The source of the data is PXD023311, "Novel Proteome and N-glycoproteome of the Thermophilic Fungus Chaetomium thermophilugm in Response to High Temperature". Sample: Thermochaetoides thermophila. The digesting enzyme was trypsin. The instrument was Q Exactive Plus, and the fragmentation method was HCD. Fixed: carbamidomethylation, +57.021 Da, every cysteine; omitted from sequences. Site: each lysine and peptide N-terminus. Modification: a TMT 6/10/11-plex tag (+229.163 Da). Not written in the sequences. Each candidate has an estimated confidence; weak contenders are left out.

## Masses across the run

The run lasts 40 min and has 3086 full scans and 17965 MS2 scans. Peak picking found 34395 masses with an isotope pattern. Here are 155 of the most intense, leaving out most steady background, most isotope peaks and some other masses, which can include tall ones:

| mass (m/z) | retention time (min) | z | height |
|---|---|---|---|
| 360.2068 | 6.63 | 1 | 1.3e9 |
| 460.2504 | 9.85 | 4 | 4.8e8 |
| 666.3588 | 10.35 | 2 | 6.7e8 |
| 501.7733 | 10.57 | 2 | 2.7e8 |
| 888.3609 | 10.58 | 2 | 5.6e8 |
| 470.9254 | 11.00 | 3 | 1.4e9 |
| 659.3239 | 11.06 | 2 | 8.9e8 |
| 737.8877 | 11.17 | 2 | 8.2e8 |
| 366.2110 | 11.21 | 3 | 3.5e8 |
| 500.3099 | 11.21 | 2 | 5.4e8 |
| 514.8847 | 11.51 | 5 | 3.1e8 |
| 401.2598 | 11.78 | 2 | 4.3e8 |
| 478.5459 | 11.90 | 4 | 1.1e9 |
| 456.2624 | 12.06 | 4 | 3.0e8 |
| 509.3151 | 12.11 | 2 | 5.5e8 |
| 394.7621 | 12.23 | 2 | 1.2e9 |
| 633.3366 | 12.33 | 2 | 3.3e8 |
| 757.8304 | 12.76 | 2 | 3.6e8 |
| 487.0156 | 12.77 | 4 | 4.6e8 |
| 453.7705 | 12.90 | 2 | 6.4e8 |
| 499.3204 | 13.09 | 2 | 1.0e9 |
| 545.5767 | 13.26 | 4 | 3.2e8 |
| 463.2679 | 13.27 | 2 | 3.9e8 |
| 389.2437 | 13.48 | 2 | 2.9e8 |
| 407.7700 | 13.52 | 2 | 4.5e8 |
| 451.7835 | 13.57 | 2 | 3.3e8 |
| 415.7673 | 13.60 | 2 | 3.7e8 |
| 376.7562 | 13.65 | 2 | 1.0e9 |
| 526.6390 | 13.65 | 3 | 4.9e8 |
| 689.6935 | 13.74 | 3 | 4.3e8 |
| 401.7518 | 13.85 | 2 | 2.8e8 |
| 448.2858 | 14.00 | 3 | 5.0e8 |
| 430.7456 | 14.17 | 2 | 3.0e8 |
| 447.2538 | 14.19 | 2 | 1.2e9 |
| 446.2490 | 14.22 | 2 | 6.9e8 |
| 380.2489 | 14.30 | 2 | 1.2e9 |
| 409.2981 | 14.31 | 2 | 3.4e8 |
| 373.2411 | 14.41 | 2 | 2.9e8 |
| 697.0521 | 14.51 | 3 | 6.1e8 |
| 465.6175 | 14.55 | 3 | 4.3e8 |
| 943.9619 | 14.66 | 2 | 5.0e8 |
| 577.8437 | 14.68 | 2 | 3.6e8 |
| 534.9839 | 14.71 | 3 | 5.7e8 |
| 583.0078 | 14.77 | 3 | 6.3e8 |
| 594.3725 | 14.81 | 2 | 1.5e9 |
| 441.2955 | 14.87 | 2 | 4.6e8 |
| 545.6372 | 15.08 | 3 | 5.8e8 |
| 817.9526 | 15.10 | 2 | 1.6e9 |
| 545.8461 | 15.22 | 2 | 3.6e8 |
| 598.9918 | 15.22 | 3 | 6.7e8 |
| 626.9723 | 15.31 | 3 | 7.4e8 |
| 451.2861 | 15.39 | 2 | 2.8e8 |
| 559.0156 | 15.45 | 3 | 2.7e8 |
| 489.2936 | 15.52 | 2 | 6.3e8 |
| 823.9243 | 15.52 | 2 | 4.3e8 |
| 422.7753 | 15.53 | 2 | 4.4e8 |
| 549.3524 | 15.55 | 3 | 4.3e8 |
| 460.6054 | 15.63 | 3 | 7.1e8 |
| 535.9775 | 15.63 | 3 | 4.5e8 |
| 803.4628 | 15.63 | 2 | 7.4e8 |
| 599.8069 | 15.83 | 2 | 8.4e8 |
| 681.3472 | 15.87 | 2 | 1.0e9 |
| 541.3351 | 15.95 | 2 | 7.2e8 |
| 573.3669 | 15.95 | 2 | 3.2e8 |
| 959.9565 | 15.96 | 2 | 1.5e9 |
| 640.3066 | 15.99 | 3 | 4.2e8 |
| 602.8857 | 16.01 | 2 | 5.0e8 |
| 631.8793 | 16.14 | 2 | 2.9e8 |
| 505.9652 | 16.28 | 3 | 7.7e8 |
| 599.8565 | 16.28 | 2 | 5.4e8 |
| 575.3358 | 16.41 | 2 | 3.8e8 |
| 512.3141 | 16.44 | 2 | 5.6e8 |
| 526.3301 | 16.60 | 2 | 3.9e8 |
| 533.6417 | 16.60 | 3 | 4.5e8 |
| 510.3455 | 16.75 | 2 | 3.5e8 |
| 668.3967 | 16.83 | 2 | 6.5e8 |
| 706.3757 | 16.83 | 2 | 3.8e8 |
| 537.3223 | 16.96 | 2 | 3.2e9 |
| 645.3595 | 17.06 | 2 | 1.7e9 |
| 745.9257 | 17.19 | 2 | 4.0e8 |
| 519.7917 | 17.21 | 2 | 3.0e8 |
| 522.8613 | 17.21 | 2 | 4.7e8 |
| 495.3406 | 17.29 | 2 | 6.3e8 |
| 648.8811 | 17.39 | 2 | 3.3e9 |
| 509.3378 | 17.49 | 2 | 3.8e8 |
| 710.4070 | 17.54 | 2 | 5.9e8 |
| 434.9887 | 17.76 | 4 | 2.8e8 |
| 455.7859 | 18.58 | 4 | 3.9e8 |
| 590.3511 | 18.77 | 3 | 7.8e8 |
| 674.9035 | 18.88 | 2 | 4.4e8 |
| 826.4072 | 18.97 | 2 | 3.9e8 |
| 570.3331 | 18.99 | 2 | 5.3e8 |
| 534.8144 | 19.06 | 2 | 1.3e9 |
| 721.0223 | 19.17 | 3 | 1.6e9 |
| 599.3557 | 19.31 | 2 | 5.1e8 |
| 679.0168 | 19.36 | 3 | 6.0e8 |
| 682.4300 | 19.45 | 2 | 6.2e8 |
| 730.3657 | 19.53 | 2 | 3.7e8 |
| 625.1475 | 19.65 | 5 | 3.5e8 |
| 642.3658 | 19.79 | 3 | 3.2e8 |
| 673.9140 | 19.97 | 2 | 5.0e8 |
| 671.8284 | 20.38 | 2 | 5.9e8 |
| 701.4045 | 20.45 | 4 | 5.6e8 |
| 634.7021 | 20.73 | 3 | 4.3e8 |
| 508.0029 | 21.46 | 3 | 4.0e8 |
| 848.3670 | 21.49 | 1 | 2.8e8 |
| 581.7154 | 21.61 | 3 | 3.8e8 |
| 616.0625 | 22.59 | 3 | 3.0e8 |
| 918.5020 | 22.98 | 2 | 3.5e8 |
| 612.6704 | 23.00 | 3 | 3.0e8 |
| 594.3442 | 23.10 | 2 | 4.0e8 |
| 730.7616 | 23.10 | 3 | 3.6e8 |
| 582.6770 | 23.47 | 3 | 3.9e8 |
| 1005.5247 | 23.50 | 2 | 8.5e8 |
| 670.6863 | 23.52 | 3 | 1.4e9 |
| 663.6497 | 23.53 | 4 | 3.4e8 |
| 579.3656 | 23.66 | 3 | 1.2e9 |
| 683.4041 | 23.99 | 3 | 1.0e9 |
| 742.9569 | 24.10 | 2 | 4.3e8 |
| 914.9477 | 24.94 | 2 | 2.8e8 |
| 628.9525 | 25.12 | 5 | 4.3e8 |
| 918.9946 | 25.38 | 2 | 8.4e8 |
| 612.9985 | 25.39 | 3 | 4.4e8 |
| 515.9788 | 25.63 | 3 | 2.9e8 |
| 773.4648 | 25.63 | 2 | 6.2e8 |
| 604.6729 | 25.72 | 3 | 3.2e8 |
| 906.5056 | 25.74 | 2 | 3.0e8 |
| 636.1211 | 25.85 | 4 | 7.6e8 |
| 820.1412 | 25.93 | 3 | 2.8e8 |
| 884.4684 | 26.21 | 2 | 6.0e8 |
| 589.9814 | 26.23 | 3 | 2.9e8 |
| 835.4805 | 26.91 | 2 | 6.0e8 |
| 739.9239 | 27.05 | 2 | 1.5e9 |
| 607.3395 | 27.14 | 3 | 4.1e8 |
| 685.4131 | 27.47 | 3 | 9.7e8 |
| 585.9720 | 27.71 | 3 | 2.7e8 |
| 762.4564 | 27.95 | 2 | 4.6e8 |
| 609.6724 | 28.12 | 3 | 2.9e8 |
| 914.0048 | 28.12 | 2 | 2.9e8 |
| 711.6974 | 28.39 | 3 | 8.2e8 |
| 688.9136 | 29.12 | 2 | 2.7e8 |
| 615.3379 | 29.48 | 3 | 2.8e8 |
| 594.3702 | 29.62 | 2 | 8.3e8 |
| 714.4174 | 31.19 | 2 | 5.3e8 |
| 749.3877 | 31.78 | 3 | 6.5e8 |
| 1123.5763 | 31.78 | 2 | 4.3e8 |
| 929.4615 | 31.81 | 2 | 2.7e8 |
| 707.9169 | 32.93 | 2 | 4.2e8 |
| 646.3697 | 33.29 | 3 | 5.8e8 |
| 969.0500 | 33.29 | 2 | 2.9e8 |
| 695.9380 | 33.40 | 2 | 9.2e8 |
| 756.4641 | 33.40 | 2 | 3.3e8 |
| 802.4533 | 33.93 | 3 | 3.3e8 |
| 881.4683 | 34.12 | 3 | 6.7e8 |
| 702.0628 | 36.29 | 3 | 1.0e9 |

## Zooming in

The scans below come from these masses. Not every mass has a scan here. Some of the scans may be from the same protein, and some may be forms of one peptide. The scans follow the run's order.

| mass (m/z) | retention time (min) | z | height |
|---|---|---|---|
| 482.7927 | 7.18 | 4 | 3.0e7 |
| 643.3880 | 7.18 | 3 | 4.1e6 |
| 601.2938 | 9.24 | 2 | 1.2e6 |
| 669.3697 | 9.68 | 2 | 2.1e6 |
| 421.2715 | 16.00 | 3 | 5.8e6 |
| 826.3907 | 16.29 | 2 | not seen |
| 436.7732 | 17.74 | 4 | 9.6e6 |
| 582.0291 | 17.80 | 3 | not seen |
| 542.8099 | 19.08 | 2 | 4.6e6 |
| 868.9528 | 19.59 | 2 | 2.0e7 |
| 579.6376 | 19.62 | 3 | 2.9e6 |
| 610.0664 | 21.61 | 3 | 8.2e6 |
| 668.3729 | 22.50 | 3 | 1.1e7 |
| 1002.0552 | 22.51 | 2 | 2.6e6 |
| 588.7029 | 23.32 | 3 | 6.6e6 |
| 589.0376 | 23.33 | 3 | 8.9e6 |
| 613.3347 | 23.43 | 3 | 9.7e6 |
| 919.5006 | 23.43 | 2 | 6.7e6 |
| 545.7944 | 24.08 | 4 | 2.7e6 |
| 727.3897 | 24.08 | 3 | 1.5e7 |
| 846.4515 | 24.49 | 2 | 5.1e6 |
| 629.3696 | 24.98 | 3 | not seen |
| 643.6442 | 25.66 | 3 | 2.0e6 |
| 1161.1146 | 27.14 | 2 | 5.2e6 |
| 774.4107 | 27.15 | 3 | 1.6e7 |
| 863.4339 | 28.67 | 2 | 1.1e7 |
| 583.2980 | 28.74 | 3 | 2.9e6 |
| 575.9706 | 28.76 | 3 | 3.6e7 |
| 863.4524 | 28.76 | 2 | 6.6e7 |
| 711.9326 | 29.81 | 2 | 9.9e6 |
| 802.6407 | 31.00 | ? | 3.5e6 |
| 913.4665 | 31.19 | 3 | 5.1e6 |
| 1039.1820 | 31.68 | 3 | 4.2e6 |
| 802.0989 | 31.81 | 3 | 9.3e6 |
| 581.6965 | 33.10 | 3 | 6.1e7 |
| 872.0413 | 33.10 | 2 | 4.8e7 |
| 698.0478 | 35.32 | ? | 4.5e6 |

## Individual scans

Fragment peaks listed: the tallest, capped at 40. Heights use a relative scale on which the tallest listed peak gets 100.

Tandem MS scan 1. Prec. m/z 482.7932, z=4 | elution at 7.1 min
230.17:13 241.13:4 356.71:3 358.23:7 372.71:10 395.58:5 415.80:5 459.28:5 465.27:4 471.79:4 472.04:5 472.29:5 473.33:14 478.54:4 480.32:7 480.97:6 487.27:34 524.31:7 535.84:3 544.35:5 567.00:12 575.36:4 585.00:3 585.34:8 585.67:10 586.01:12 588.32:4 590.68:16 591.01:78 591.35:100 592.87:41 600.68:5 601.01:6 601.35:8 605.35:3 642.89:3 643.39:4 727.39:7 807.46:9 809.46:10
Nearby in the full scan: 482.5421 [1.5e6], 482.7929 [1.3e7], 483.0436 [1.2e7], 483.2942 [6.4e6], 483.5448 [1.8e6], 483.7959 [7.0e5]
Call: QETRPQEKPK
Certainty: 99%
Protein: RNB domain-containing protein (CTHT_0027950, G0S7F4, Chaetomium thermophilum)
Fragment assignments: whole tag 230.17, b1 358.23, b4^2 372.71, y6^3 395.58, y3^2 415.80, a2 459.28, y2 473.33, prec-NH3^4 478.54, y4^2 480.32, b2 487.27, y5-NH3^2 535.84, y5^2 544.35, b3 588.32, y6^2 592.87, prec^3 643.39, b4-NH3 727.39

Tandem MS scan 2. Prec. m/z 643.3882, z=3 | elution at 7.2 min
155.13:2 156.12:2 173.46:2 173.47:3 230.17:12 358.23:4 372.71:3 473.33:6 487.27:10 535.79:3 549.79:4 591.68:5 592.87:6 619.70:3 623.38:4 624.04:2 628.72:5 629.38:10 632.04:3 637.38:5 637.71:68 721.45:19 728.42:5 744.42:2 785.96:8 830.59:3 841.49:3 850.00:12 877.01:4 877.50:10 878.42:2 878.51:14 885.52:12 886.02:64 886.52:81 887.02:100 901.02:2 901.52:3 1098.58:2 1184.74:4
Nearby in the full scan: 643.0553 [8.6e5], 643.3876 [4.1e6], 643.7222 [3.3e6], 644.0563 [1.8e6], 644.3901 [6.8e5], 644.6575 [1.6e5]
Same neutral mass as scan 1, in a different charge state and at about the same time. Shared peaks include scan 1's b1, b2, b4^2, y2 and y6^2.
Call: QETRPQEKPK
Certainty: 99%
Protein: RNB domain-containing protein (CTHT_0027950, G0S7F4, Chaetomium thermophilum)
Fragment assignments: whole tag 230.17, b1 358.23, b4^2 372.71, y2 473.33, b2 487.27, b7^2 549.79, y6^2 592.87, prec-H2O^3 637.38, prec-NH3^3 637.71, y8^2 721.45, b8^2 728.42, b4 744.42, y9^2 785.96, y3 830.59, b7 1098.58, y6 1184.74

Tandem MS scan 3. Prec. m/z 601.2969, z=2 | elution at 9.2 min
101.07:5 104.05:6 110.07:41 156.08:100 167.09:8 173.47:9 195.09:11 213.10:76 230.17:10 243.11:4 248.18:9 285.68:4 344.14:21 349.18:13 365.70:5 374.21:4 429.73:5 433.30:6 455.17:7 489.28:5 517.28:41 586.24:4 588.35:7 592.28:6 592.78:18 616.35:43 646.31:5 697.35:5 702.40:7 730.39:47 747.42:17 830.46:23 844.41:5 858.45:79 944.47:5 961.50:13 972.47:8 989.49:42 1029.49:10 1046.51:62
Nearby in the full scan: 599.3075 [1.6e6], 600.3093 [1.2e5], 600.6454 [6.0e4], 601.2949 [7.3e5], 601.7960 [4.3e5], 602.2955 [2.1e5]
Call: GTEVNQMGH
Certainty: 99%
Protein: PITH domain-containing protein (CTHT_0002510, G0RZC8, Chaetomium thermophilum)
Fragment assignments: imm(Q) 101.07, imm(M) 104.05, imm(H) 110.07, y1 156.08, y2-H2O 195.09, y2 213.10, whole tag 230.17, int(NQ) 243.11, y3 344.14, y4-NH3 455.17, a3 489.28, b3 517.28, y5 586.24, a4 588.35, prec-H2O^2 592.28, prec-NH3^2 592.78, b4 616.35, a5 702.40, b5 730.39, a6 830.46, b6 858.45, a7 961.50, b7-NH3 972.47, b7 989.49, b8-NH3 1029.49, b8 1046.51

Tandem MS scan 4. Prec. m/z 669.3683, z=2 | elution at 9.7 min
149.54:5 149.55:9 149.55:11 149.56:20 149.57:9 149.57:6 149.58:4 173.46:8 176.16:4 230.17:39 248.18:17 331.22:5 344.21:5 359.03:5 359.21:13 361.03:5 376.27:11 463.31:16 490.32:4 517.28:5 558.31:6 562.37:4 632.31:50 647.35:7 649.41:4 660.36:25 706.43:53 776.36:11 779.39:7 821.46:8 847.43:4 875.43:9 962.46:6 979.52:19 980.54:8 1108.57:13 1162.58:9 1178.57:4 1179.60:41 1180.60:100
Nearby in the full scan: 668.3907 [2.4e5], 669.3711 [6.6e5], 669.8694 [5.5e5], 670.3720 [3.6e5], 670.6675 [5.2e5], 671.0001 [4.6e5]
Call: EGTDGSVSK
Certainty: 99%
Protein: pyridoxal kinase (CTHT_0061020, G0SF71, Chaetomium thermophilum)
Fragment assignments: whole tag 230.17, a1 331.22, b1 359.21, y1 376.27, y2 463.31, b3 517.28, y3 562.37, b4 632.31, y4 649.41, prec-H2O^2 660.36, y5 706.43, b6 776.36, y6 821.46, a7 847.43, b7 875.43, b8 962.46, y8 979.52

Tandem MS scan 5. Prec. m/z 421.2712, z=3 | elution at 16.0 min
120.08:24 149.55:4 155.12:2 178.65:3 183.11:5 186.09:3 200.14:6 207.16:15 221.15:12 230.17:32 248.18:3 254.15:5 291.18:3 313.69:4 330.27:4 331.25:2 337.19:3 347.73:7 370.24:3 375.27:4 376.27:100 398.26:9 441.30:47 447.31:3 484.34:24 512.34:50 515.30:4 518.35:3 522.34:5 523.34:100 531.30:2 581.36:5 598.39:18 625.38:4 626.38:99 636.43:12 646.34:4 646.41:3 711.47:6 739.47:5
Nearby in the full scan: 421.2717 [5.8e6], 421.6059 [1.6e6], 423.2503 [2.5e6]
Call: APEVLFK
Certainty: 30%
Could also be: other (70%)
Protein: non-specific serine/threonine protein kinase (CTHT_0049220, G0SB81, Chaetomium thermophilum), if the peptide is right
Fragment assignments: imm(F) 120.08, whole tag 230.17, y1 376.27, b2 398.26, y2 523.34, y3 636.43

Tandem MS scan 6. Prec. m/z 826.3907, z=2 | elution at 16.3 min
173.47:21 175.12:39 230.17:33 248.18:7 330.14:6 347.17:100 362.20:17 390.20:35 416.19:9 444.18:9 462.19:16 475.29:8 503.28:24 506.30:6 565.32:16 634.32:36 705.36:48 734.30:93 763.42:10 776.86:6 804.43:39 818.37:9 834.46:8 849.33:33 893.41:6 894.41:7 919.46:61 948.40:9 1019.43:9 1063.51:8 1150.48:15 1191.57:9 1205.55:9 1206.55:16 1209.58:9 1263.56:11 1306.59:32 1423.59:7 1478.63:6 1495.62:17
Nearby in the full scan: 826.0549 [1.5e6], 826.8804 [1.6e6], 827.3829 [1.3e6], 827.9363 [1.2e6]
Call: CIMAVNGSQN(+0.98)GDR
Certainty: 85%
Could also be: CIMAVN(+0.98)GSQNGDR (10%)
The doubt is over which residue is modified.
Protein: General negative regulator of transcription subunit 4 (CTHT_0043390, G0S8U0, Chaetomium thermophilum)
Fragment assignments (best match): y1 175.12, whole tag 230.17, y3-NH3 330.14, y3 347.17, a1 362.20, b1 390.20, y4-H2O 444.18, y4 462.19, a2 475.29, b2 503.28, b3 634.32, b4 705.36, y7 734.30, b5 804.43

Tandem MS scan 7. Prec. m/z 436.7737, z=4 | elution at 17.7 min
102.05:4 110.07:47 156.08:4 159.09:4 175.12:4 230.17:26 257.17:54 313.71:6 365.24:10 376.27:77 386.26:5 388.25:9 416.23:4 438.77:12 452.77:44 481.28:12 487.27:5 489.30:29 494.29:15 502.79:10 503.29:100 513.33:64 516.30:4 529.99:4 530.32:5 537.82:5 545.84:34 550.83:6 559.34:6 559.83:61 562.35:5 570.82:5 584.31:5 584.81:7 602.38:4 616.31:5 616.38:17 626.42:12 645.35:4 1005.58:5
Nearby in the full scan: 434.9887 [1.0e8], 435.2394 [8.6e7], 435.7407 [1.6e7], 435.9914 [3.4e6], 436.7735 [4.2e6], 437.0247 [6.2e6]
Call: KGMETLLHK
Certainty: 99%
Protein: RNB domain-containing protein (CTHT_0027950, G0S7F4, Chaetomium thermophilum)
Fragment assignments: imm(E) 102.05, imm(H) 110.07, whole tag 230.17, y2^2 257.17, y3^2 313.71, y1 376.27, b3^2 388.25, b4^2 452.77, b5-H2O^2 494.29, b5^2 503.29, y2 513.33, b6^2 559.83, y8-NH3^2 570.82, b7^2 616.38, y3 626.42, b5 1005.58

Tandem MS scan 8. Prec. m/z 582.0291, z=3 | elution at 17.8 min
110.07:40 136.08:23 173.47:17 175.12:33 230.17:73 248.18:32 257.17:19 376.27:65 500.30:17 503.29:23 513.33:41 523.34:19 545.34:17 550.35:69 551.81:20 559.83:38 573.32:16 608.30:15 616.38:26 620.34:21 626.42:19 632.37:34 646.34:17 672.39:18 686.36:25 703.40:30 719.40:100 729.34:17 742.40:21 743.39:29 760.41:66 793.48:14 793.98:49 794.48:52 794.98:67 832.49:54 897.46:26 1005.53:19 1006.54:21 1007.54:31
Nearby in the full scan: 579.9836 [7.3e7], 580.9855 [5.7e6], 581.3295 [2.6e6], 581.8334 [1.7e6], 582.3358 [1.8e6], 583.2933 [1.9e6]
Same neutral mass as scan 7, at another charge and at about the same time. Shared peaks include that scan's b5^2, b6^2, b7^2, y1, y2, y2^2 and y3.
Call: KGMETLLHK
Certainty: 99%
Protein: RNB domain-containing protein (CTHT_0027950, G0S7F4, Chaetomium thermophilum)
Fragment assignments: imm(H) 110.07, whole tag 230.17, y2^2 257.17, y1 376.27, b5^2 503.29, y2 513.33, b6^2 559.83, b7^2 616.38, y3 626.42

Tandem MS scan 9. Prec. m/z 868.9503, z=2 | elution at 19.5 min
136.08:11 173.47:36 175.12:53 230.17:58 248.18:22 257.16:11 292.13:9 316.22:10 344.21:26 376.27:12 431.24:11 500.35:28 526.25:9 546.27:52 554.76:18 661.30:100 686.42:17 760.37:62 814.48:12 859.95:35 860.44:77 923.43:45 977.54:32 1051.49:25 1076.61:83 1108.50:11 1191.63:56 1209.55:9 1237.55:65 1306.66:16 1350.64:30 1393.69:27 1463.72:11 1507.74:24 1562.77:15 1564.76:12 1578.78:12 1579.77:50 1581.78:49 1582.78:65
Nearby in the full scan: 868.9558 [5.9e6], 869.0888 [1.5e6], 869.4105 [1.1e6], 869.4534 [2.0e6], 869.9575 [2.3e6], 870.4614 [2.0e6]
Call: NSDDVYQGEIIVR
Certainty: 99%
Protein: AMP-dependent synthetase/ligase domain-containing protein (CTHT_0028540, G0S7R4, Chaetomium thermophilum)
Fragment assignments: imm(Y) 136.08, y1 175.12, whole tag 230.17, y2-NH3 257.16, int(YQ) 292.13, a1 316.22, b1 344.21, b2 431.24, y4 500.35, b3 546.27, b4 661.30, y6 686.42, b5 760.37, y7 814.48, prec-H2O^2 859.95, prec-NH3^2 860.44, b6 923.43, y8 977.54, b7 1051.49, y9 1076.61, b8 1108.50, y10 1191.63, a9 1209.55, b9 1237.55, y11 1306.66, b10 1350.64, y12 1393.69, b11 1463.72, b12 1562.77

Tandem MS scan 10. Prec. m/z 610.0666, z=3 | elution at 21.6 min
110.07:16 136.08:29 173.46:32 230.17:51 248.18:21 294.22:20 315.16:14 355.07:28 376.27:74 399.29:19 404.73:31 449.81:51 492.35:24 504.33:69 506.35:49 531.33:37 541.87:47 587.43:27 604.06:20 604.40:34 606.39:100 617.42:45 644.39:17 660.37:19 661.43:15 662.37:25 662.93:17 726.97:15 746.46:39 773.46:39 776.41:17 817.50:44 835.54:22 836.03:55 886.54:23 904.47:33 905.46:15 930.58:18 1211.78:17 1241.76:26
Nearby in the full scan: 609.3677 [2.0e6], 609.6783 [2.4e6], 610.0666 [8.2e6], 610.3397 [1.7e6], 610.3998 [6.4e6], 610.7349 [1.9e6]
Call: KPLTLAEIQK
Certainty: 99%
Protein: AMMECR1 domain-containing protein (CTHT_0017190, G0S2G9, Chaetomium thermophilum)
Fragment assignments: whole tag 230.17, b1^2 294.22, y1 376.27, b3^2 399.29, b4^2 449.81, y2 504.33, b5^2 506.35, b6^2 541.87, b1 587.43, prec-H2O^3 604.06, prec-NH3^3 604.40, b7^2 606.39, y3 617.42, b8^2 662.93, b9^2 726.97, y4 746.46, y5 817.50, y6 930.58, b7 1211.78, y9 1241.76

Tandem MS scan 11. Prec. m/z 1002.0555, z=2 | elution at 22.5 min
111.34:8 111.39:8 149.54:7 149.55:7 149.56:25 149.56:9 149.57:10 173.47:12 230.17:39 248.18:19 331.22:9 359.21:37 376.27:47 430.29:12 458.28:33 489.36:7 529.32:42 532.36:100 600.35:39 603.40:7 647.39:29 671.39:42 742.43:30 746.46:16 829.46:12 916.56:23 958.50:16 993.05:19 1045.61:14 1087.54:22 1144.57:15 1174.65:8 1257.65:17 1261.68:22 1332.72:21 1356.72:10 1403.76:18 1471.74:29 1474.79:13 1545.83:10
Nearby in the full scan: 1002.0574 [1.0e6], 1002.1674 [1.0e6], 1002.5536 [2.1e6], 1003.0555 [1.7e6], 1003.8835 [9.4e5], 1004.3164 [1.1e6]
Call: EVAAAASEEGLVDGVK
Certainty: 99%
Protein: pyridoxal kinase (CTHT_0061020, G0SF71, Chaetomium thermophilum)
Fragment assignments: whole tag 230.17, a1 331.22, b1 359.21, y1 376.27, a2 430.29, b2 458.28, b3 529.32, y3 532.36, b4 600.35, y4 647.39, b5 671.39, b6 742.43, y5 746.46, b7 829.46, y7 916.56, b8 958.50, prec-H2O^2 993.05, y8 1045.61, b9 1087.54, b10 1144.57, y9 1174.65, b11 1257.65, y10 1261.68, y11 1332.72, b12 1356.72, y12 1403.76, b13 1471.74, y13 1474.79, y14 1545.83

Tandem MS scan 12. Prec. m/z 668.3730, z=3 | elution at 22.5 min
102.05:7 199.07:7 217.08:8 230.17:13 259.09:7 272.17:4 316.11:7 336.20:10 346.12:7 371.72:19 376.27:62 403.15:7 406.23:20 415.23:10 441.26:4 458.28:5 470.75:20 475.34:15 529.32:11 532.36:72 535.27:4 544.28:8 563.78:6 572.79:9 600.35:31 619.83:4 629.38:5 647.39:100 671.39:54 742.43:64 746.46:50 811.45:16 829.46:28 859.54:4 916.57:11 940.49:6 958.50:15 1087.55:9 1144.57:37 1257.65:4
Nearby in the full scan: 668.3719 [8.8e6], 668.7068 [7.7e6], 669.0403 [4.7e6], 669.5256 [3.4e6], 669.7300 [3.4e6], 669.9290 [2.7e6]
Same neutral mass as scan 11, at another charge and at about the same time. Recurring here: that scan's b9, b10, b11, y1, y3, y4, y5 and y7.
Call: EVAAAASEEGLVDGVK
Certainty: 99%
Protein: pyridoxal kinase (CTHT_0061020, G0SF71, Chaetomium thermophilum)
Fragment assignments: imm(E) 102.05, int(SE-H2O) 199.07, int(SE) 217.08, whole tag 230.17, int(EE) 259.09, int(EEG) 316.11, int(SEE) 346.12, y1 376.27, int(SEEG) 403.15, b2 458.28, y2 475.34, b3 529.32, y3 532.36, b4 600.35, y4-H2O 629.38, y4 647.39, b5 671.39, b6 742.43, y5 746.46, b7-H2O 811.45, b7 829.46, y6 859.54, y7 916.57, b8-H2O 940.49, b8 958.50, b9 1087.55, b10 1144.57, b11 1257.65

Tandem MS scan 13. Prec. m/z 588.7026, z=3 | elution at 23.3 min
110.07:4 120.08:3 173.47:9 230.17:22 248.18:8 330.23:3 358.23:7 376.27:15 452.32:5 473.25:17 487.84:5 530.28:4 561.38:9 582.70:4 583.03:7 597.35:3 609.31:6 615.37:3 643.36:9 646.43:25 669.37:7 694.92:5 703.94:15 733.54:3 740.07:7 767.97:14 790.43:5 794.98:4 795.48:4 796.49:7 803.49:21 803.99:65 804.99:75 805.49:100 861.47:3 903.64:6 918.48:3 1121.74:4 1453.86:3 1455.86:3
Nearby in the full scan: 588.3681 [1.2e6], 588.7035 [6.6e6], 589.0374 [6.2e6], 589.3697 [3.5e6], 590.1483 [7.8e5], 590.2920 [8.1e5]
Call: QDGIFAGLKK
Certainty: 99%
Protein: G-patch domain-containing protein (CTHT_0041140, G0SA63, Chaetomium thermophilum)
Fragment assignments: imm(F) 120.08, whole tag 230.17, a1 330.23, b1 358.23, y1 376.27, y4^2 452.32, b2 473.25, y5^2 487.84, b3 530.28, y6^2 561.38, prec-H2O^3 582.70, prec-NH3^3 583.03, a4 615.37, b4 643.36, y8^2 646.43, b9^2 694.92, y9^2 703.94, y2 733.54, b5 790.43, b6 861.47, y4 903.64, b7 918.48, y6 1121.74

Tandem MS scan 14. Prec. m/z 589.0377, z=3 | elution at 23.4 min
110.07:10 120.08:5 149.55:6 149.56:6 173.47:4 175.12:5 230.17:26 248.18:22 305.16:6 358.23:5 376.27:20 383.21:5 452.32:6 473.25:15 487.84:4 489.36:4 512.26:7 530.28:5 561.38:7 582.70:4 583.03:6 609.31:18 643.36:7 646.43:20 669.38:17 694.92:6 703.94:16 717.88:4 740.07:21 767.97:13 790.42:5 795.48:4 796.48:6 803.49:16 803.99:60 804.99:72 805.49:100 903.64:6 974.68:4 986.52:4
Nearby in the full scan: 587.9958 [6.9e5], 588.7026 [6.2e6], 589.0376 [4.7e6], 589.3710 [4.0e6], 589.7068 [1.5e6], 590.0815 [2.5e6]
Call: QDGIFAGLKK at M+1
Certainty: 98%
Protein: G-patch domain-containing protein (CTHT_0041140, G0SA63, Chaetomium thermophilum)
Fragment assignments: imm(F) 120.08, whole tag 230.17, b1 358.23, y1 376.27, y4^2 452.32, b2 473.25, y5^2 487.84, b3 530.28, y6^2 561.38, prec-H2O^3 582.70, prec-NH3^3 583.03, b4 643.36, y8^2 646.43, b9^2 694.92, y9^2 703.94, b5 790.42, y4 903.64, y5 974.68

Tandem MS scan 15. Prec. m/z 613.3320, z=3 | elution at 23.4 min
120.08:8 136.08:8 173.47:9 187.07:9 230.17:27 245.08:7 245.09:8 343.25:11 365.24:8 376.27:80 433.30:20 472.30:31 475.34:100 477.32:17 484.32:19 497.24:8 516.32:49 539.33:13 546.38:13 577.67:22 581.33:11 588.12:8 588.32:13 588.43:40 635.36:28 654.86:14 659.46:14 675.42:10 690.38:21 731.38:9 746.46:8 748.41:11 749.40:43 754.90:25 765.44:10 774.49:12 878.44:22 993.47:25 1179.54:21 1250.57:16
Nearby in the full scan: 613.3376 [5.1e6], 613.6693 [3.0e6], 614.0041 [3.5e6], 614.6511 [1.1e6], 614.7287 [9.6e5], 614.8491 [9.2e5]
Call: IEYNEDADALVK
Certainty: 90%
Protein: RNB domain-containing protein (CTHT_0027950, G0S7F4, Chaetomium thermophilum)
Fragment assignments: imm(Y) 136.08, int(DA) 187.07, whole tag 230.17, int(ED) 245.08, b1 343.25, y1 376.27, b2 472.30, y2 475.34, y3 588.43, b3 635.36, y4 659.46, b4 749.40, y5 774.49, b5 878.44, b6 993.47, b8 1179.54, b9 1250.57

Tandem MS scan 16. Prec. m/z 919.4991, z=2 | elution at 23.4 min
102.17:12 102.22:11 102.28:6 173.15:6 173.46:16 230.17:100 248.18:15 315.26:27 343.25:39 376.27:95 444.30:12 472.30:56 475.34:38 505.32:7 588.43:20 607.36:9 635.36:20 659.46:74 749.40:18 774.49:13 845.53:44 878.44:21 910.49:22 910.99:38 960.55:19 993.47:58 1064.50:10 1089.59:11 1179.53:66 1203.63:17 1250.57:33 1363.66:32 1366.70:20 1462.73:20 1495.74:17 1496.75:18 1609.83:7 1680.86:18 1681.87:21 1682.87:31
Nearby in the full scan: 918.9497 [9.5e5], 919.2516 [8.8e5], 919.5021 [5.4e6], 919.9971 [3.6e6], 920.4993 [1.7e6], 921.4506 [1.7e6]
Same neutral mass as scan 15, in a different charge state and at about the same time. The peaks in common include that scan's b6, b8, b9, y1, y2, y3, y4 and y5.
Call: IEYNEDADALVK
Certainty: 99%
Protein: RNB domain-containing protein (CTHT_0027950, G0S7F4, Chaetomium thermophilum)
Fragment assignments: whole tag 230.17, a1 315.26, b1 343.25, y1 376.27, a2 444.30, b2 472.30, y2 475.34, y3 588.43, a3 607.36, b3 635.36, y4 659.46, b4 749.40, y5 774.49, y6 845.53, b5 878.44, prec-H2O^2 910.49, prec-NH3^2 910.99, y7 960.55, b6 993.47, b7 1064.50, y8 1089.59, b8 1179.53, y9 1203.63, b9 1250.57, b10 1363.66, y10 1366.70, b11 1462.73, y11 1495.74, y11 iso1 1496.75

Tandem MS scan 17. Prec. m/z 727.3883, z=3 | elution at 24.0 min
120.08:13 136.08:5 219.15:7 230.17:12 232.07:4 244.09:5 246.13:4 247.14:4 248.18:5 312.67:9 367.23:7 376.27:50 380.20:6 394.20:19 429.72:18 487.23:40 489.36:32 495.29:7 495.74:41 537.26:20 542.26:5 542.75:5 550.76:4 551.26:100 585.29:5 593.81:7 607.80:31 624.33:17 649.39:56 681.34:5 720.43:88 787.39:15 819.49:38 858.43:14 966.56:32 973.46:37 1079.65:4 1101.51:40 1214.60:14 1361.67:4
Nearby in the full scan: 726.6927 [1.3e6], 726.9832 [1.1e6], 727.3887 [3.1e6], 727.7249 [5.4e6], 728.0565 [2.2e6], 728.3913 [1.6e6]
Call: HQEYADQIFVACIK
Certainty: 99%
Protein: RNB domain-containing protein (CTHT_0027950, G0S7F4, Chaetomium thermophilum)
Fragment assignments: imm(F) 120.08, imm(Y) 136.08, int(FV-CO) 219.15, whole tag 230.17, int(AC) 232.07, int(DQ) 244.09, int(FV) 247.14, b3^2 312.67, b1 367.23, y1 376.27, b4^2 394.20, b5^2 429.72, b6^2 487.23, y2 489.36, b2 495.29, b7-H2O^2 542.26, b7-NH3^2 542.75, b7^2 551.26, b8^2 607.80, b3 624.33, y3 649.39, b9^2 681.34, y4 720.43, b4 787.39, y5 819.49, b5 858.43, y6 966.56, b6 973.46, y7 1079.65, b7 1101.51, b8 1214.60, b9 1361.67

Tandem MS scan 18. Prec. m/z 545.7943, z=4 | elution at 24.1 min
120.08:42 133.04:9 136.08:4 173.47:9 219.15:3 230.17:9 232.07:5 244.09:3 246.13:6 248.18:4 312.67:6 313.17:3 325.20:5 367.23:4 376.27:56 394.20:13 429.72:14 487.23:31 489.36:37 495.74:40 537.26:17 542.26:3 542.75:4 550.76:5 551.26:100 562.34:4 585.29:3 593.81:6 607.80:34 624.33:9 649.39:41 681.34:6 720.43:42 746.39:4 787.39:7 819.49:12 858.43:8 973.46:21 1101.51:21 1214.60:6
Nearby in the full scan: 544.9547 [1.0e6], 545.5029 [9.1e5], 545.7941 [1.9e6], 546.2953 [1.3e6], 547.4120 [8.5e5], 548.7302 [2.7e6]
The same neutral mass as scan 17, at another charge and at about the same time. The peaks in common include scan 17's b8, b8^2, b9^2, y1, y2, y3, y4 and y5.
Call: HQEYADQIFVACIK
Certainty: 99%
Protein: RNB domain-containing protein (CTHT_0027950, G0S7F4, Chaetomium thermophilum)
Fragment assignments: imm(F) 120.08, imm(C(cam)) 133.04, imm(Y) 136.08, whole tag 230.17, int(AC) 232.07, int(DQ) 244.09, b3^2 312.67, y3^2 325.20, b1 367.23, y1 376.27, b4^2 394.20, b5^2 429.72, b6^2 487.23, y2 489.36, b7-H2O^2 542.26, b7-NH3^2 542.75, b7^2 551.26, b8^2 607.80, b3 624.33, y3 649.39, b9^2 681.34, y4 720.43, b4 787.39, y5 819.49, b5 858.43, b6 973.46, b7 1101.51, b8 1214.60

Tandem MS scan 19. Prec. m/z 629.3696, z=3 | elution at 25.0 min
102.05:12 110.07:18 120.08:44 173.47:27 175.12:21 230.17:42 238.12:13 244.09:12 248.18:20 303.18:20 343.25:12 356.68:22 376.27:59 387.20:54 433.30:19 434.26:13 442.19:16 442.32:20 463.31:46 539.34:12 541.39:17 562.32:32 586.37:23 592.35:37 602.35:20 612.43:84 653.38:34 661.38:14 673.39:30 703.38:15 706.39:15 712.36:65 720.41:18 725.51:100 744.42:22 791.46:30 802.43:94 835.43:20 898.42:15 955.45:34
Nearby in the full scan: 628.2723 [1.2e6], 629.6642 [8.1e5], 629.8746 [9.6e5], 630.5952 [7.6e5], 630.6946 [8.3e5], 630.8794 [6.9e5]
Call: LVVAIPSAADQESK
Certainty: 99%
Protein: rRNA biogenesis protein RRP5 (CTHT_0026810, G0S6T5, Chaetomium thermophilum)
Fragment assignments: imm(E) 102.05, whole tag 230.17, b1 343.25, y1 376.27, int(PSAAD) 442.19, b2 442.32, y2 463.31, b3 541.39, y3 592.35, b4 612.43, y4-NH3 703.38, y4 720.41, b5 725.51, y5 835.43

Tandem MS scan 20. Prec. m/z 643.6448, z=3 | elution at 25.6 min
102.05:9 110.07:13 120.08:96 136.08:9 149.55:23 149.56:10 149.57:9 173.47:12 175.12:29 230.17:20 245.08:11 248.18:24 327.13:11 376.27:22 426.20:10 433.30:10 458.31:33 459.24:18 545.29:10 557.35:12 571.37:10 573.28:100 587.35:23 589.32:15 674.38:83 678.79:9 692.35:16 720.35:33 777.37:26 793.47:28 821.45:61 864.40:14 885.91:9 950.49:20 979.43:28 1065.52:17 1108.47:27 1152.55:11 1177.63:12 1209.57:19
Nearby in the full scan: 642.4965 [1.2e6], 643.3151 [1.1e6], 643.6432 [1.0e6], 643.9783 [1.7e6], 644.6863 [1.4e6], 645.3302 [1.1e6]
Call: DNNFGSDEFSEAVLR
Certainty: 99%
Protein: RNB domain-containing protein (CTHT_0027950, G0S7F4, Chaetomium thermophilum)
Fragment assignments: imm(E) 102.05, imm(F) 120.08, y1 175.12, whole tag 230.17, int(DE) 245.08, y4 458.31, b2 459.24, a3 545.29, b3 573.28, y5 587.35, y6 674.38, a4 692.35, b4 720.35, b5 777.37, y7 821.45, b6 864.40, y8 950.49, b7 979.43, y9 1065.52, b8 1108.47, y10 1152.55, y11 1209.57

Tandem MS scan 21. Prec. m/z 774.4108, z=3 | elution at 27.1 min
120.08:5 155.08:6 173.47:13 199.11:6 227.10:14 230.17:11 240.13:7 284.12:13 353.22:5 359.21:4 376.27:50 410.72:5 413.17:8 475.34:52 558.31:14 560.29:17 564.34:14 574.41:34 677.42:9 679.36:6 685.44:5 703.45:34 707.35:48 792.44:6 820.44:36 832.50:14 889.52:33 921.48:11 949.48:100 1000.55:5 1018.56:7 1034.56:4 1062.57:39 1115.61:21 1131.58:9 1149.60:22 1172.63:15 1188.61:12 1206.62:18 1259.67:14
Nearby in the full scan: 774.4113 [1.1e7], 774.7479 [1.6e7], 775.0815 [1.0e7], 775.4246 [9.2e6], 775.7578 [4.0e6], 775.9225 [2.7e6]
Call: ESNFLEISGPEGEEVVK
Certainty: 99%
Protein: Uncharacterized protein (CTHT_0032500, G0S574, Chaetomium thermophilum)
Fragment assignments: imm(F) 120.08, int(GP) 155.08, int(PE-CO) 199.11, int(PE) 227.10, whole tag 230.17, int(GPE) 284.12, b1 359.21, y1 376.27, int(PEGE) 413.17, y2 475.34, y8^2 558.31, b3 560.29, y3 574.41, a4 679.36, y4-H2O 685.44, y4 703.45, b4 707.35, a5 792.44, b5 820.44, y5 832.50, y6 889.52, a6 921.48, b6 949.48, y7-H2O 1000.55, y7 1018.56, a7 1034.56, b7 1062.57, y8 1115.61, b8-H2O 1131.58, b8 1149.60, y9 1172.63, b9-H2O 1188.61, b9 1206.62, y10 1259.67

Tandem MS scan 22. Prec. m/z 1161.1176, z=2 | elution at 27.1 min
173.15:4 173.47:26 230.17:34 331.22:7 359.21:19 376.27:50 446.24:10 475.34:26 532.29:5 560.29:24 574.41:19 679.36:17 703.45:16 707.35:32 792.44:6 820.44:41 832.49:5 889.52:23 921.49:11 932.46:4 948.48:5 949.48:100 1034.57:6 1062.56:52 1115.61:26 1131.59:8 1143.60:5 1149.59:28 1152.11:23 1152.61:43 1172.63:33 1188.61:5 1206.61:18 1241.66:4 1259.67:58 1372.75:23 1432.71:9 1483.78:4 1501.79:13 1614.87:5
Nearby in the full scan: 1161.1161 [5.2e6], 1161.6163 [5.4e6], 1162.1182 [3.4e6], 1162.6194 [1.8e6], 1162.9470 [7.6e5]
Same neutral mass as scan 21, in a different charge state and at about the same time. Recurring here: scan 21's y2, y3, y4, y5, y6, y8, y9 and y10.
Call: ESNFLEISGPEGEEVVK
Certainty: 99%
Protein: Uncharacterized protein (CTHT_0032500, G0S574, Chaetomium thermophilum)
Fragment assignments: whole tag 230.17, a1 331.22, b1 359.21, y1 376.27, b2 446.24, y2 475.34, a3 532.29, b3 560.29, y3 574.41, a4 679.36, y4 703.45, b4 707.35, a5 792.44, b5 820.44, y5 832.49, y6 889.52, a6 921.49, b6-NH3 932.46, b6 949.48, a7 1034.57, b7 1062.56, y8 1115.61, b8-H2O 1131.59, b8 1149.59, prec-H2O^2 1152.11, prec-NH3^2 1152.61, y9 1172.63, b9-H2O 1188.61, b9 1206.61, y10-H2O 1241.66, y10 1259.67, y11 1372.75, b11 1432.71, y12-H2O 1483.78, y12 1501.79, y13 1614.87

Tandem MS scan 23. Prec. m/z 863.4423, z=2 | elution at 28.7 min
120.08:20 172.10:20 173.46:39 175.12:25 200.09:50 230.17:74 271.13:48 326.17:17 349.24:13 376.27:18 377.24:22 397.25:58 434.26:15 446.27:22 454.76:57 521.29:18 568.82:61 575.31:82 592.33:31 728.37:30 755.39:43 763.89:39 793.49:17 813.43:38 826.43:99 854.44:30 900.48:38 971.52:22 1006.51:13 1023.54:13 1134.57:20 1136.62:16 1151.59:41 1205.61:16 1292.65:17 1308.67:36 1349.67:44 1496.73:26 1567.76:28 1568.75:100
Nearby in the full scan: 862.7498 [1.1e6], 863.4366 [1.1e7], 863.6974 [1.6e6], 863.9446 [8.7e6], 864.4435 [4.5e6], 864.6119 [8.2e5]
Call: FGSAYAPLDEALSR
Certainty: 90%
Protein: Imidazoleglycerol-phosphate dehydratase (CTHT_0066510, G0SGJ1, Chaetomium thermophilum)
Fragment assignments: imm(F) 120.08, y1 175.12, whole tag 230.17, int(PLD) 326.17, a1 349.24, b1 377.24, b2 434.26, y4 446.27, b3 521.29, y5 575.31, b4 592.33, b5 755.39, b6 826.43, y8 900.48, y9 971.52, y10 1134.57, b9 1151.59, y11 1205.61, y12 1292.65, y13 1349.67

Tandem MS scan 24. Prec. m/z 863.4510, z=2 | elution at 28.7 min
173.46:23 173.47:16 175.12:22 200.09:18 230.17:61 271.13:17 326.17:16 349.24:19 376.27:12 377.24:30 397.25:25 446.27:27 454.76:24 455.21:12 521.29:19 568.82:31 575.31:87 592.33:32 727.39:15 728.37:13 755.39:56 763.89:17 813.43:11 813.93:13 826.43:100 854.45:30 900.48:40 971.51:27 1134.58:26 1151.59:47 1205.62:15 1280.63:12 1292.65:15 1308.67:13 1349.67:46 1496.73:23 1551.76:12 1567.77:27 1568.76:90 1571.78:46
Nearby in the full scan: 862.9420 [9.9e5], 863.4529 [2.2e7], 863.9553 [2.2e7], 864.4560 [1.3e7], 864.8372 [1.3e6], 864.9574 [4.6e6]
Same precursor as scan 23 and at about the same time. Recurring here: scan 23's y4, y5, y8, y9, y10, y11, y12 and y13.
Call: FGSAYAPLDEALSR
Certainty: 99%
Protein: Imidazoleglycerol-phosphate dehydratase (CTHT_0066510, G0SGJ1, Chaetomium thermophilum)
Fragment assignments: y1 175.12, whole tag 230.17, int(PLD) 326.17, a1 349.24, b1 377.24, y4 446.27, int(PLDE) 455.21, b3 521.29, y5 575.31, b4 592.33, a5 727.39, b5 755.39, b6 826.43, prec-H2O^2 854.45, y8 900.48, y9 971.51, y10 1134.58, b9 1151.59, y11 1205.62, b10 1280.63, y12 1292.65, y13 1349.67

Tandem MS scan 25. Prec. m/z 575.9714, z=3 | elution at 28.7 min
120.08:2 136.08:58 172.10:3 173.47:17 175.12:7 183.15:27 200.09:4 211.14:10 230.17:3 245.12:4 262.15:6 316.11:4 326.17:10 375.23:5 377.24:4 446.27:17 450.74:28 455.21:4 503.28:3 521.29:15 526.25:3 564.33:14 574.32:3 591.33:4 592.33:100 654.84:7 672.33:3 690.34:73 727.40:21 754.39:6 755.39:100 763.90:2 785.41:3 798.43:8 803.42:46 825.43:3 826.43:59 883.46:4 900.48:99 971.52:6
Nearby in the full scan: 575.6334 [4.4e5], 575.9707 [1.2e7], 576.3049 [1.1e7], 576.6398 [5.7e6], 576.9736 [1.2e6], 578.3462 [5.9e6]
Same neutral mass as scan 24, in a different charge state and at about the same time. Recurring here: scan 24's b3, b4, b5, b6, y1, y4, y8 and y9.
Call: FGSAYAPLDEALSR
Certainty: 99%
Protein: Imidazoleglycerol-phosphate dehydratase (CTHT_0066510, G0SGJ1, Chaetomium thermophilum)
Fragment assignments: imm(F) 120.08, imm(Y) 136.08, y1 175.12, int(PL-CO) 183.15, int(PL) 211.14, whole tag 230.17, y2-NH3 245.12, y2 262.15, int(DEA) 316.11, int(PLD) 326.17, y3 375.23, b1 377.24, y4 446.27, y8^2 450.74, int(PLDE) 455.21, b3-H2O 503.28, b3 521.29, int(PLDEA) 526.25, a4 564.33, b4-H2O 574.32, b4 592.33, y6-H2O 672.33, y6 690.34, a5 727.40, b5 755.39, y7-H2O 785.41, a6 798.43, y7 803.42, b6 826.43, y8 900.48, y9 971.52

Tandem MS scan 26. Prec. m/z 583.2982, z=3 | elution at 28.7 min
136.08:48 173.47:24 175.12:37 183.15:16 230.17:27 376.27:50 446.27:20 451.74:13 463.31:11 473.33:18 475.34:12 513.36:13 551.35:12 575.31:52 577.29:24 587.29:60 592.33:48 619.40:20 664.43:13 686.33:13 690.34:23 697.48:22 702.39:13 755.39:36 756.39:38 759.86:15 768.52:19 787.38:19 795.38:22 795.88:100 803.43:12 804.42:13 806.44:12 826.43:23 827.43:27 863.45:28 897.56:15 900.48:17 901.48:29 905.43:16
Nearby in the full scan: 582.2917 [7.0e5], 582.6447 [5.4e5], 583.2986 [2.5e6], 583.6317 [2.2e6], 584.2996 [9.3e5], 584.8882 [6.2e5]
Call: unidentified

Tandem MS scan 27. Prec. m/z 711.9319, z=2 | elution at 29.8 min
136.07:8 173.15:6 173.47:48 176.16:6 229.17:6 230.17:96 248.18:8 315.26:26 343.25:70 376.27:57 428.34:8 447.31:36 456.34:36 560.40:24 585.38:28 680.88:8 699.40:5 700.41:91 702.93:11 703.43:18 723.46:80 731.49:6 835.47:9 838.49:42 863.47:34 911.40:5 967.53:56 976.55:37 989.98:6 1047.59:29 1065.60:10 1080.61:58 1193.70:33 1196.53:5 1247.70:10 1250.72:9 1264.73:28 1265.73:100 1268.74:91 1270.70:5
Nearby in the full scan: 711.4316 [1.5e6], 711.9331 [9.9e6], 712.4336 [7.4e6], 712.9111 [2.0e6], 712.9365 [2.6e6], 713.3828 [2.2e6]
Call: LIEDYLAK
Certainty: 99%
Protein: Trafficking protein particle complex subunit BET3 (CTHT_0047240, G0S9U8, Chaetomium thermophilum)
Fragment assignments: imm(Y) 136.07, whole tag 230.17, a1 315.26, b1 343.25, y1 376.27, a2 428.34, y2 447.31, b2 456.34, y3 560.40, b3 585.38, b4 700.41, prec-H2O^2 702.93, prec-H2O^2 iso1 703.43, y4 723.46, a5 835.47, y5 838.49, b5 863.47, y6 967.53, b6 976.55, b7 1047.59, y7 1080.61

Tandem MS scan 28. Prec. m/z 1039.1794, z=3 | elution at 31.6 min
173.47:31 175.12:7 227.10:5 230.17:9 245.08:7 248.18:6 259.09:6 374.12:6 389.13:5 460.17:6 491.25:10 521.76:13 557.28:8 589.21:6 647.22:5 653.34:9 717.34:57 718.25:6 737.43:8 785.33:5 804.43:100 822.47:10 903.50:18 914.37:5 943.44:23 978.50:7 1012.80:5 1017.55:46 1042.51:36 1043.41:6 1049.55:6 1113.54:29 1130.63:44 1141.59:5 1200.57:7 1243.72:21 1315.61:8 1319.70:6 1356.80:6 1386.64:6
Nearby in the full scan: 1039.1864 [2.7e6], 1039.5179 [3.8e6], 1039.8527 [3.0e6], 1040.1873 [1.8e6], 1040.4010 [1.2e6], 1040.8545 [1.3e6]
Call: M(+15.99)NPEPEVASDADEELIINVPFTGQVR
Certainty: 90%
Protein: PITH domain-containing protein (CTHT_0002510, G0RZC8, Chaetomium thermophilum)
Fragment assignments: y1 175.12, int(PE) 227.10, whole tag 230.17, int(DE) 245.08, int(EE) 259.09, int(DEE) 374.12, int(SDAD) 389.13, b2 491.25, b4-CH4SO 653.34, b4 717.34, y7 804.43, y8 903.50, b6 943.44, b7-CH4SO 978.50, y9 1017.55, b7 1042.51, b8-CH4SO 1049.55, b8 1113.54, y10 1130.63, b9 1200.57, y11 1243.72, b10 1315.61, y12 1356.80, b11 1386.64

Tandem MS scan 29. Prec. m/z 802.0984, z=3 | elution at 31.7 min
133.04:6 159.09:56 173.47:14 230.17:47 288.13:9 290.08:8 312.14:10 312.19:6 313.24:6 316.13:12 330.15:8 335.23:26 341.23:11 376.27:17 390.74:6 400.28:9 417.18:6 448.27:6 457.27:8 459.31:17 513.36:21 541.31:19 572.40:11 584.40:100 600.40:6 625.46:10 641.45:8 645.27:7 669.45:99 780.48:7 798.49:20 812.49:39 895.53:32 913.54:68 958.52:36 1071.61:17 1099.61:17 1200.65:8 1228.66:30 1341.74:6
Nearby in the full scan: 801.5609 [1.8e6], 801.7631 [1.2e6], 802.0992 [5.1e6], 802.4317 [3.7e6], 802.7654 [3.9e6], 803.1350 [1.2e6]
Call: unassigned

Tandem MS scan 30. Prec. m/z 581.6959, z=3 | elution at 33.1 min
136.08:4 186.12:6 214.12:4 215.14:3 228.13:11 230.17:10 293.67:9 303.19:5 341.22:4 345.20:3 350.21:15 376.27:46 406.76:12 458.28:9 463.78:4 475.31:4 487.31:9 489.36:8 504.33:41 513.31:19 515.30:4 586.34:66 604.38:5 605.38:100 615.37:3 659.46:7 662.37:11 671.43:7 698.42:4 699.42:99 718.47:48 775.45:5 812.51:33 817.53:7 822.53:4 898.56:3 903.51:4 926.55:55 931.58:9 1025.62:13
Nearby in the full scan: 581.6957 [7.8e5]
Call: DIQLLNVLTQK
Certainty: 99%
Protein: RNB domain-containing protein (CTHT_0027950, G0S7F4, Chaetomium thermophilum)
Fragment assignments: int(NV-CO) 186.12, int(NV) 214.12, int(LT) 215.14, int(LN) 228.13, whole tag 230.17, y3^2 303.19, int(LLN) 341.22, b1 345.20, y1 376.27, b2 458.28, y2-NH3 487.31, y2 504.33, b3 586.34, y3 605.38, a4 671.43, b4 699.42, y4 718.47, b5 812.51, y5 817.53, a6 898.56, b6 926.55, y6 931.58, b7 1025.62

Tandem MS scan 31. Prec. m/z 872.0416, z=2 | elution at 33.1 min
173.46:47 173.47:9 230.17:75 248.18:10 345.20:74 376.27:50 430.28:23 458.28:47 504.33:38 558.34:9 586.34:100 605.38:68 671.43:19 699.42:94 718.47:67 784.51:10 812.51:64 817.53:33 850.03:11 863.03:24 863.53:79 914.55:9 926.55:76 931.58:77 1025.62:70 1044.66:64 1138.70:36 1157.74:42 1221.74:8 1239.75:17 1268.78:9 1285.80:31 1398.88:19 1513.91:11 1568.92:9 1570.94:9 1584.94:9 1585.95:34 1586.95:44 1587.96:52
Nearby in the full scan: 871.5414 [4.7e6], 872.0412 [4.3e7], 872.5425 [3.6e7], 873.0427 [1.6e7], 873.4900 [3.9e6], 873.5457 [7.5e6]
Same neutral mass as scan 30, at another charge and at about the same time. Shared peaks include scan 30's b6, b7, y1, y2, y3, y4, y5 and y6.
Call: DIQLLNVLTQK
Certainty: 99%
Protein: RNB domain-containing protein (CTHT_0027950, G0S7F4, Chaetomium thermophilum)
Fragment assignments: whole tag 230.17, b1 345.20, y1 376.27, a2 430.28, b2 458.28, y2 504.33, a3 558.34, b3 586.34, y3 605.38, a4 671.43, b4 699.42, y4 718.47, a5 784.51, b5 812.51, y5 817.53, prec-H2O^2 863.03, prec-NH3^2 863.53, y6-NH3 914.55, b6 926.55, y6 931.58, b7 1025.62, y7 1044.66, b8 1138.70, y8 1157.74, b9-H2O 1221.74, b9 1239.75, y9-NH3 1268.78, y9 1285.80, y10 1398.88

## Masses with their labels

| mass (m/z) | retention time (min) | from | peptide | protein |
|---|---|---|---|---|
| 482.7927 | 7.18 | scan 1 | QETRPQEKPK | RNB domain-containing protein (G0S7F4) |
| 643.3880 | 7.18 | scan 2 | QETRPQEKPK | RNB domain-containing protein (G0S7F4) |
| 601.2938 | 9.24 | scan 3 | GTEVNQMGH | PITH domain-containing protein (G0RZC8) |
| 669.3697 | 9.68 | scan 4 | EGTDGSVSK | pyridoxal kinase (G0SF71) |
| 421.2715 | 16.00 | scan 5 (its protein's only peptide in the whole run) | APEVLFK (only a guess) | non-specific serine/threonine protein kinase (G0SB81), if the peptide is right (rests on one peptide) |
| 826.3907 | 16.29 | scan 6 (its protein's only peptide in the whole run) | CIMAVNGSQN(+0.98)GDR (site uncertain) | General negative regulator of transcription subunit 4 (G0S8U0) (rests on one peptide) |
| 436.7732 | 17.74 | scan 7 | KGMETLLHK | RNB domain-containing protein (G0S7F4) |
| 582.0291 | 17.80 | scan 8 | KGMETLLHK | RNB domain-containing protein (G0S7F4) |
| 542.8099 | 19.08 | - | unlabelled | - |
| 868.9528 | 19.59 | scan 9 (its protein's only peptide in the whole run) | NSDDVYQGEIIVR | AMP-dependent synthetase/ligase domain-containing protein (G0S7R4) (rests on one peptide) |
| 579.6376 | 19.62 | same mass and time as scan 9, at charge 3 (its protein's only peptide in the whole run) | NSDDVYQGEIIVR | AMP-dependent synthetase/ligase domain-containing protein (G0S7R4) (rests on one peptide) |
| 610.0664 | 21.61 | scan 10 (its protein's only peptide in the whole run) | KPLTLAEIQK | AMMECR1 domain-containing protein (G0S2G9) (rests on one peptide) |
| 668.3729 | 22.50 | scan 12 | EVAAAASEEGLVDGVK | pyridoxal kinase (G0SF71) |
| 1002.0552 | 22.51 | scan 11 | EVAAAASEEGLVDGVK | pyridoxal kinase (G0SF71) |
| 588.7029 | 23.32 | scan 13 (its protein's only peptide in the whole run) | QDGIFAGLKK | G-patch domain-containing protein (G0SA63) (rests on one peptide) |
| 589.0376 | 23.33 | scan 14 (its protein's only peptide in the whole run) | QDGIFAGLKK at M+1 | G-patch domain-containing protein (G0SA63) (rests on one peptide) |
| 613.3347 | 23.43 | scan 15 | IEYNEDADALVK | RNB domain-containing protein (G0S7F4) |
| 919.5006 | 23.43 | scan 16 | IEYNEDADALVK | RNB domain-containing protein (G0S7F4) |
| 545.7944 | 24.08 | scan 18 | HQEYADQIFVACIK | RNB domain-containing protein (G0S7F4) |
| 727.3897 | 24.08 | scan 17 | HQEYADQIFVACIK | RNB domain-containing protein (G0S7F4) |
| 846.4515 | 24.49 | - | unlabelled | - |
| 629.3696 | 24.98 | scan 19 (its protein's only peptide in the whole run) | LVVAIPSAADQESK | rRNA biogenesis protein RRP5 (G0S6T5) (rests on one peptide) |
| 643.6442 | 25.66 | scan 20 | DNNFGSDEFSEAVLR | RNB domain-containing protein (G0S7F4) |
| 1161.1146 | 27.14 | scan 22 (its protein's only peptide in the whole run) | ESNFLEISGPEGEEVVK | Uncharacterized protein (G0S574) (rests on one peptide) |
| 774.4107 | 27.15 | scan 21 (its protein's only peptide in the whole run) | ESNFLEISGPEGEEVVK | Uncharacterized protein (G0S574) (rests on one peptide) |
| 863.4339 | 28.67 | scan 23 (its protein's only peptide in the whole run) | FGSAYAPLDEALSR | Imidazoleglycerol-phosphate dehydratase (G0SGJ1) (rests on one peptide) |
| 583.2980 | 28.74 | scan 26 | unlabelled | - |
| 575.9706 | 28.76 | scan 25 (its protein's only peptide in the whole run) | FGSAYAPLDEALSR | Imidazoleglycerol-phosphate dehydratase (G0SGJ1) (rests on one peptide) |
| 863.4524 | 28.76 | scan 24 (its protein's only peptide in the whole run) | FGSAYAPLDEALSR | Imidazoleglycerol-phosphate dehydratase (G0SGJ1) (rests on one peptide) |
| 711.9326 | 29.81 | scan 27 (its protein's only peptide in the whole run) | LIEDYLAK | Trafficking protein particle complex subunit BET3 (G0S9U8) (rests on one peptide) |
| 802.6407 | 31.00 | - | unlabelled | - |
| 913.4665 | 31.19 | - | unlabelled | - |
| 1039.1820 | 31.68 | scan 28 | M(+15.99)NPEPEVASDADEELIINVPFTGQVR | PITH domain-containing protein (G0RZC8) |
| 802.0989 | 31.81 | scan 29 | unlabelled | - |
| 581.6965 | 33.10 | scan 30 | DIQLLNVLTQK | RNB domain-containing protein (G0S7F4) |
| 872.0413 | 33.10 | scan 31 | DIQLLNVLTQK | RNB domain-containing protein (G0S7F4) |
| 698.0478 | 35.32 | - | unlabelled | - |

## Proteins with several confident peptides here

- Scans 1, 2, 7, 8, 15, 16, 17, 18, 20, 30 and 31: 6 peptides of RNB domain-containing protein (CTHT_0027950, G0S7F4, Chaetomium thermophilum). These scans cover residues 611-620, 649-662, 695-709, 877-887, 1002-1010 and 1066-1077 of its 1348 residues.
- Scans 3 and 28: 2 peptides of PITH domain-containing protein (CTHT_0002510, G0RZC8, Chaetomium thermophilum). These scans cover residues 1057-1082 and 1199-1207 of its 1216 residues.
- Scans 4, 11 and 12: 2 peptides of pyridoxal kinase (CTHT_0061020, G0SF71, Chaetomium thermophilum). These scans cover residues 327-351 of its 392 residues.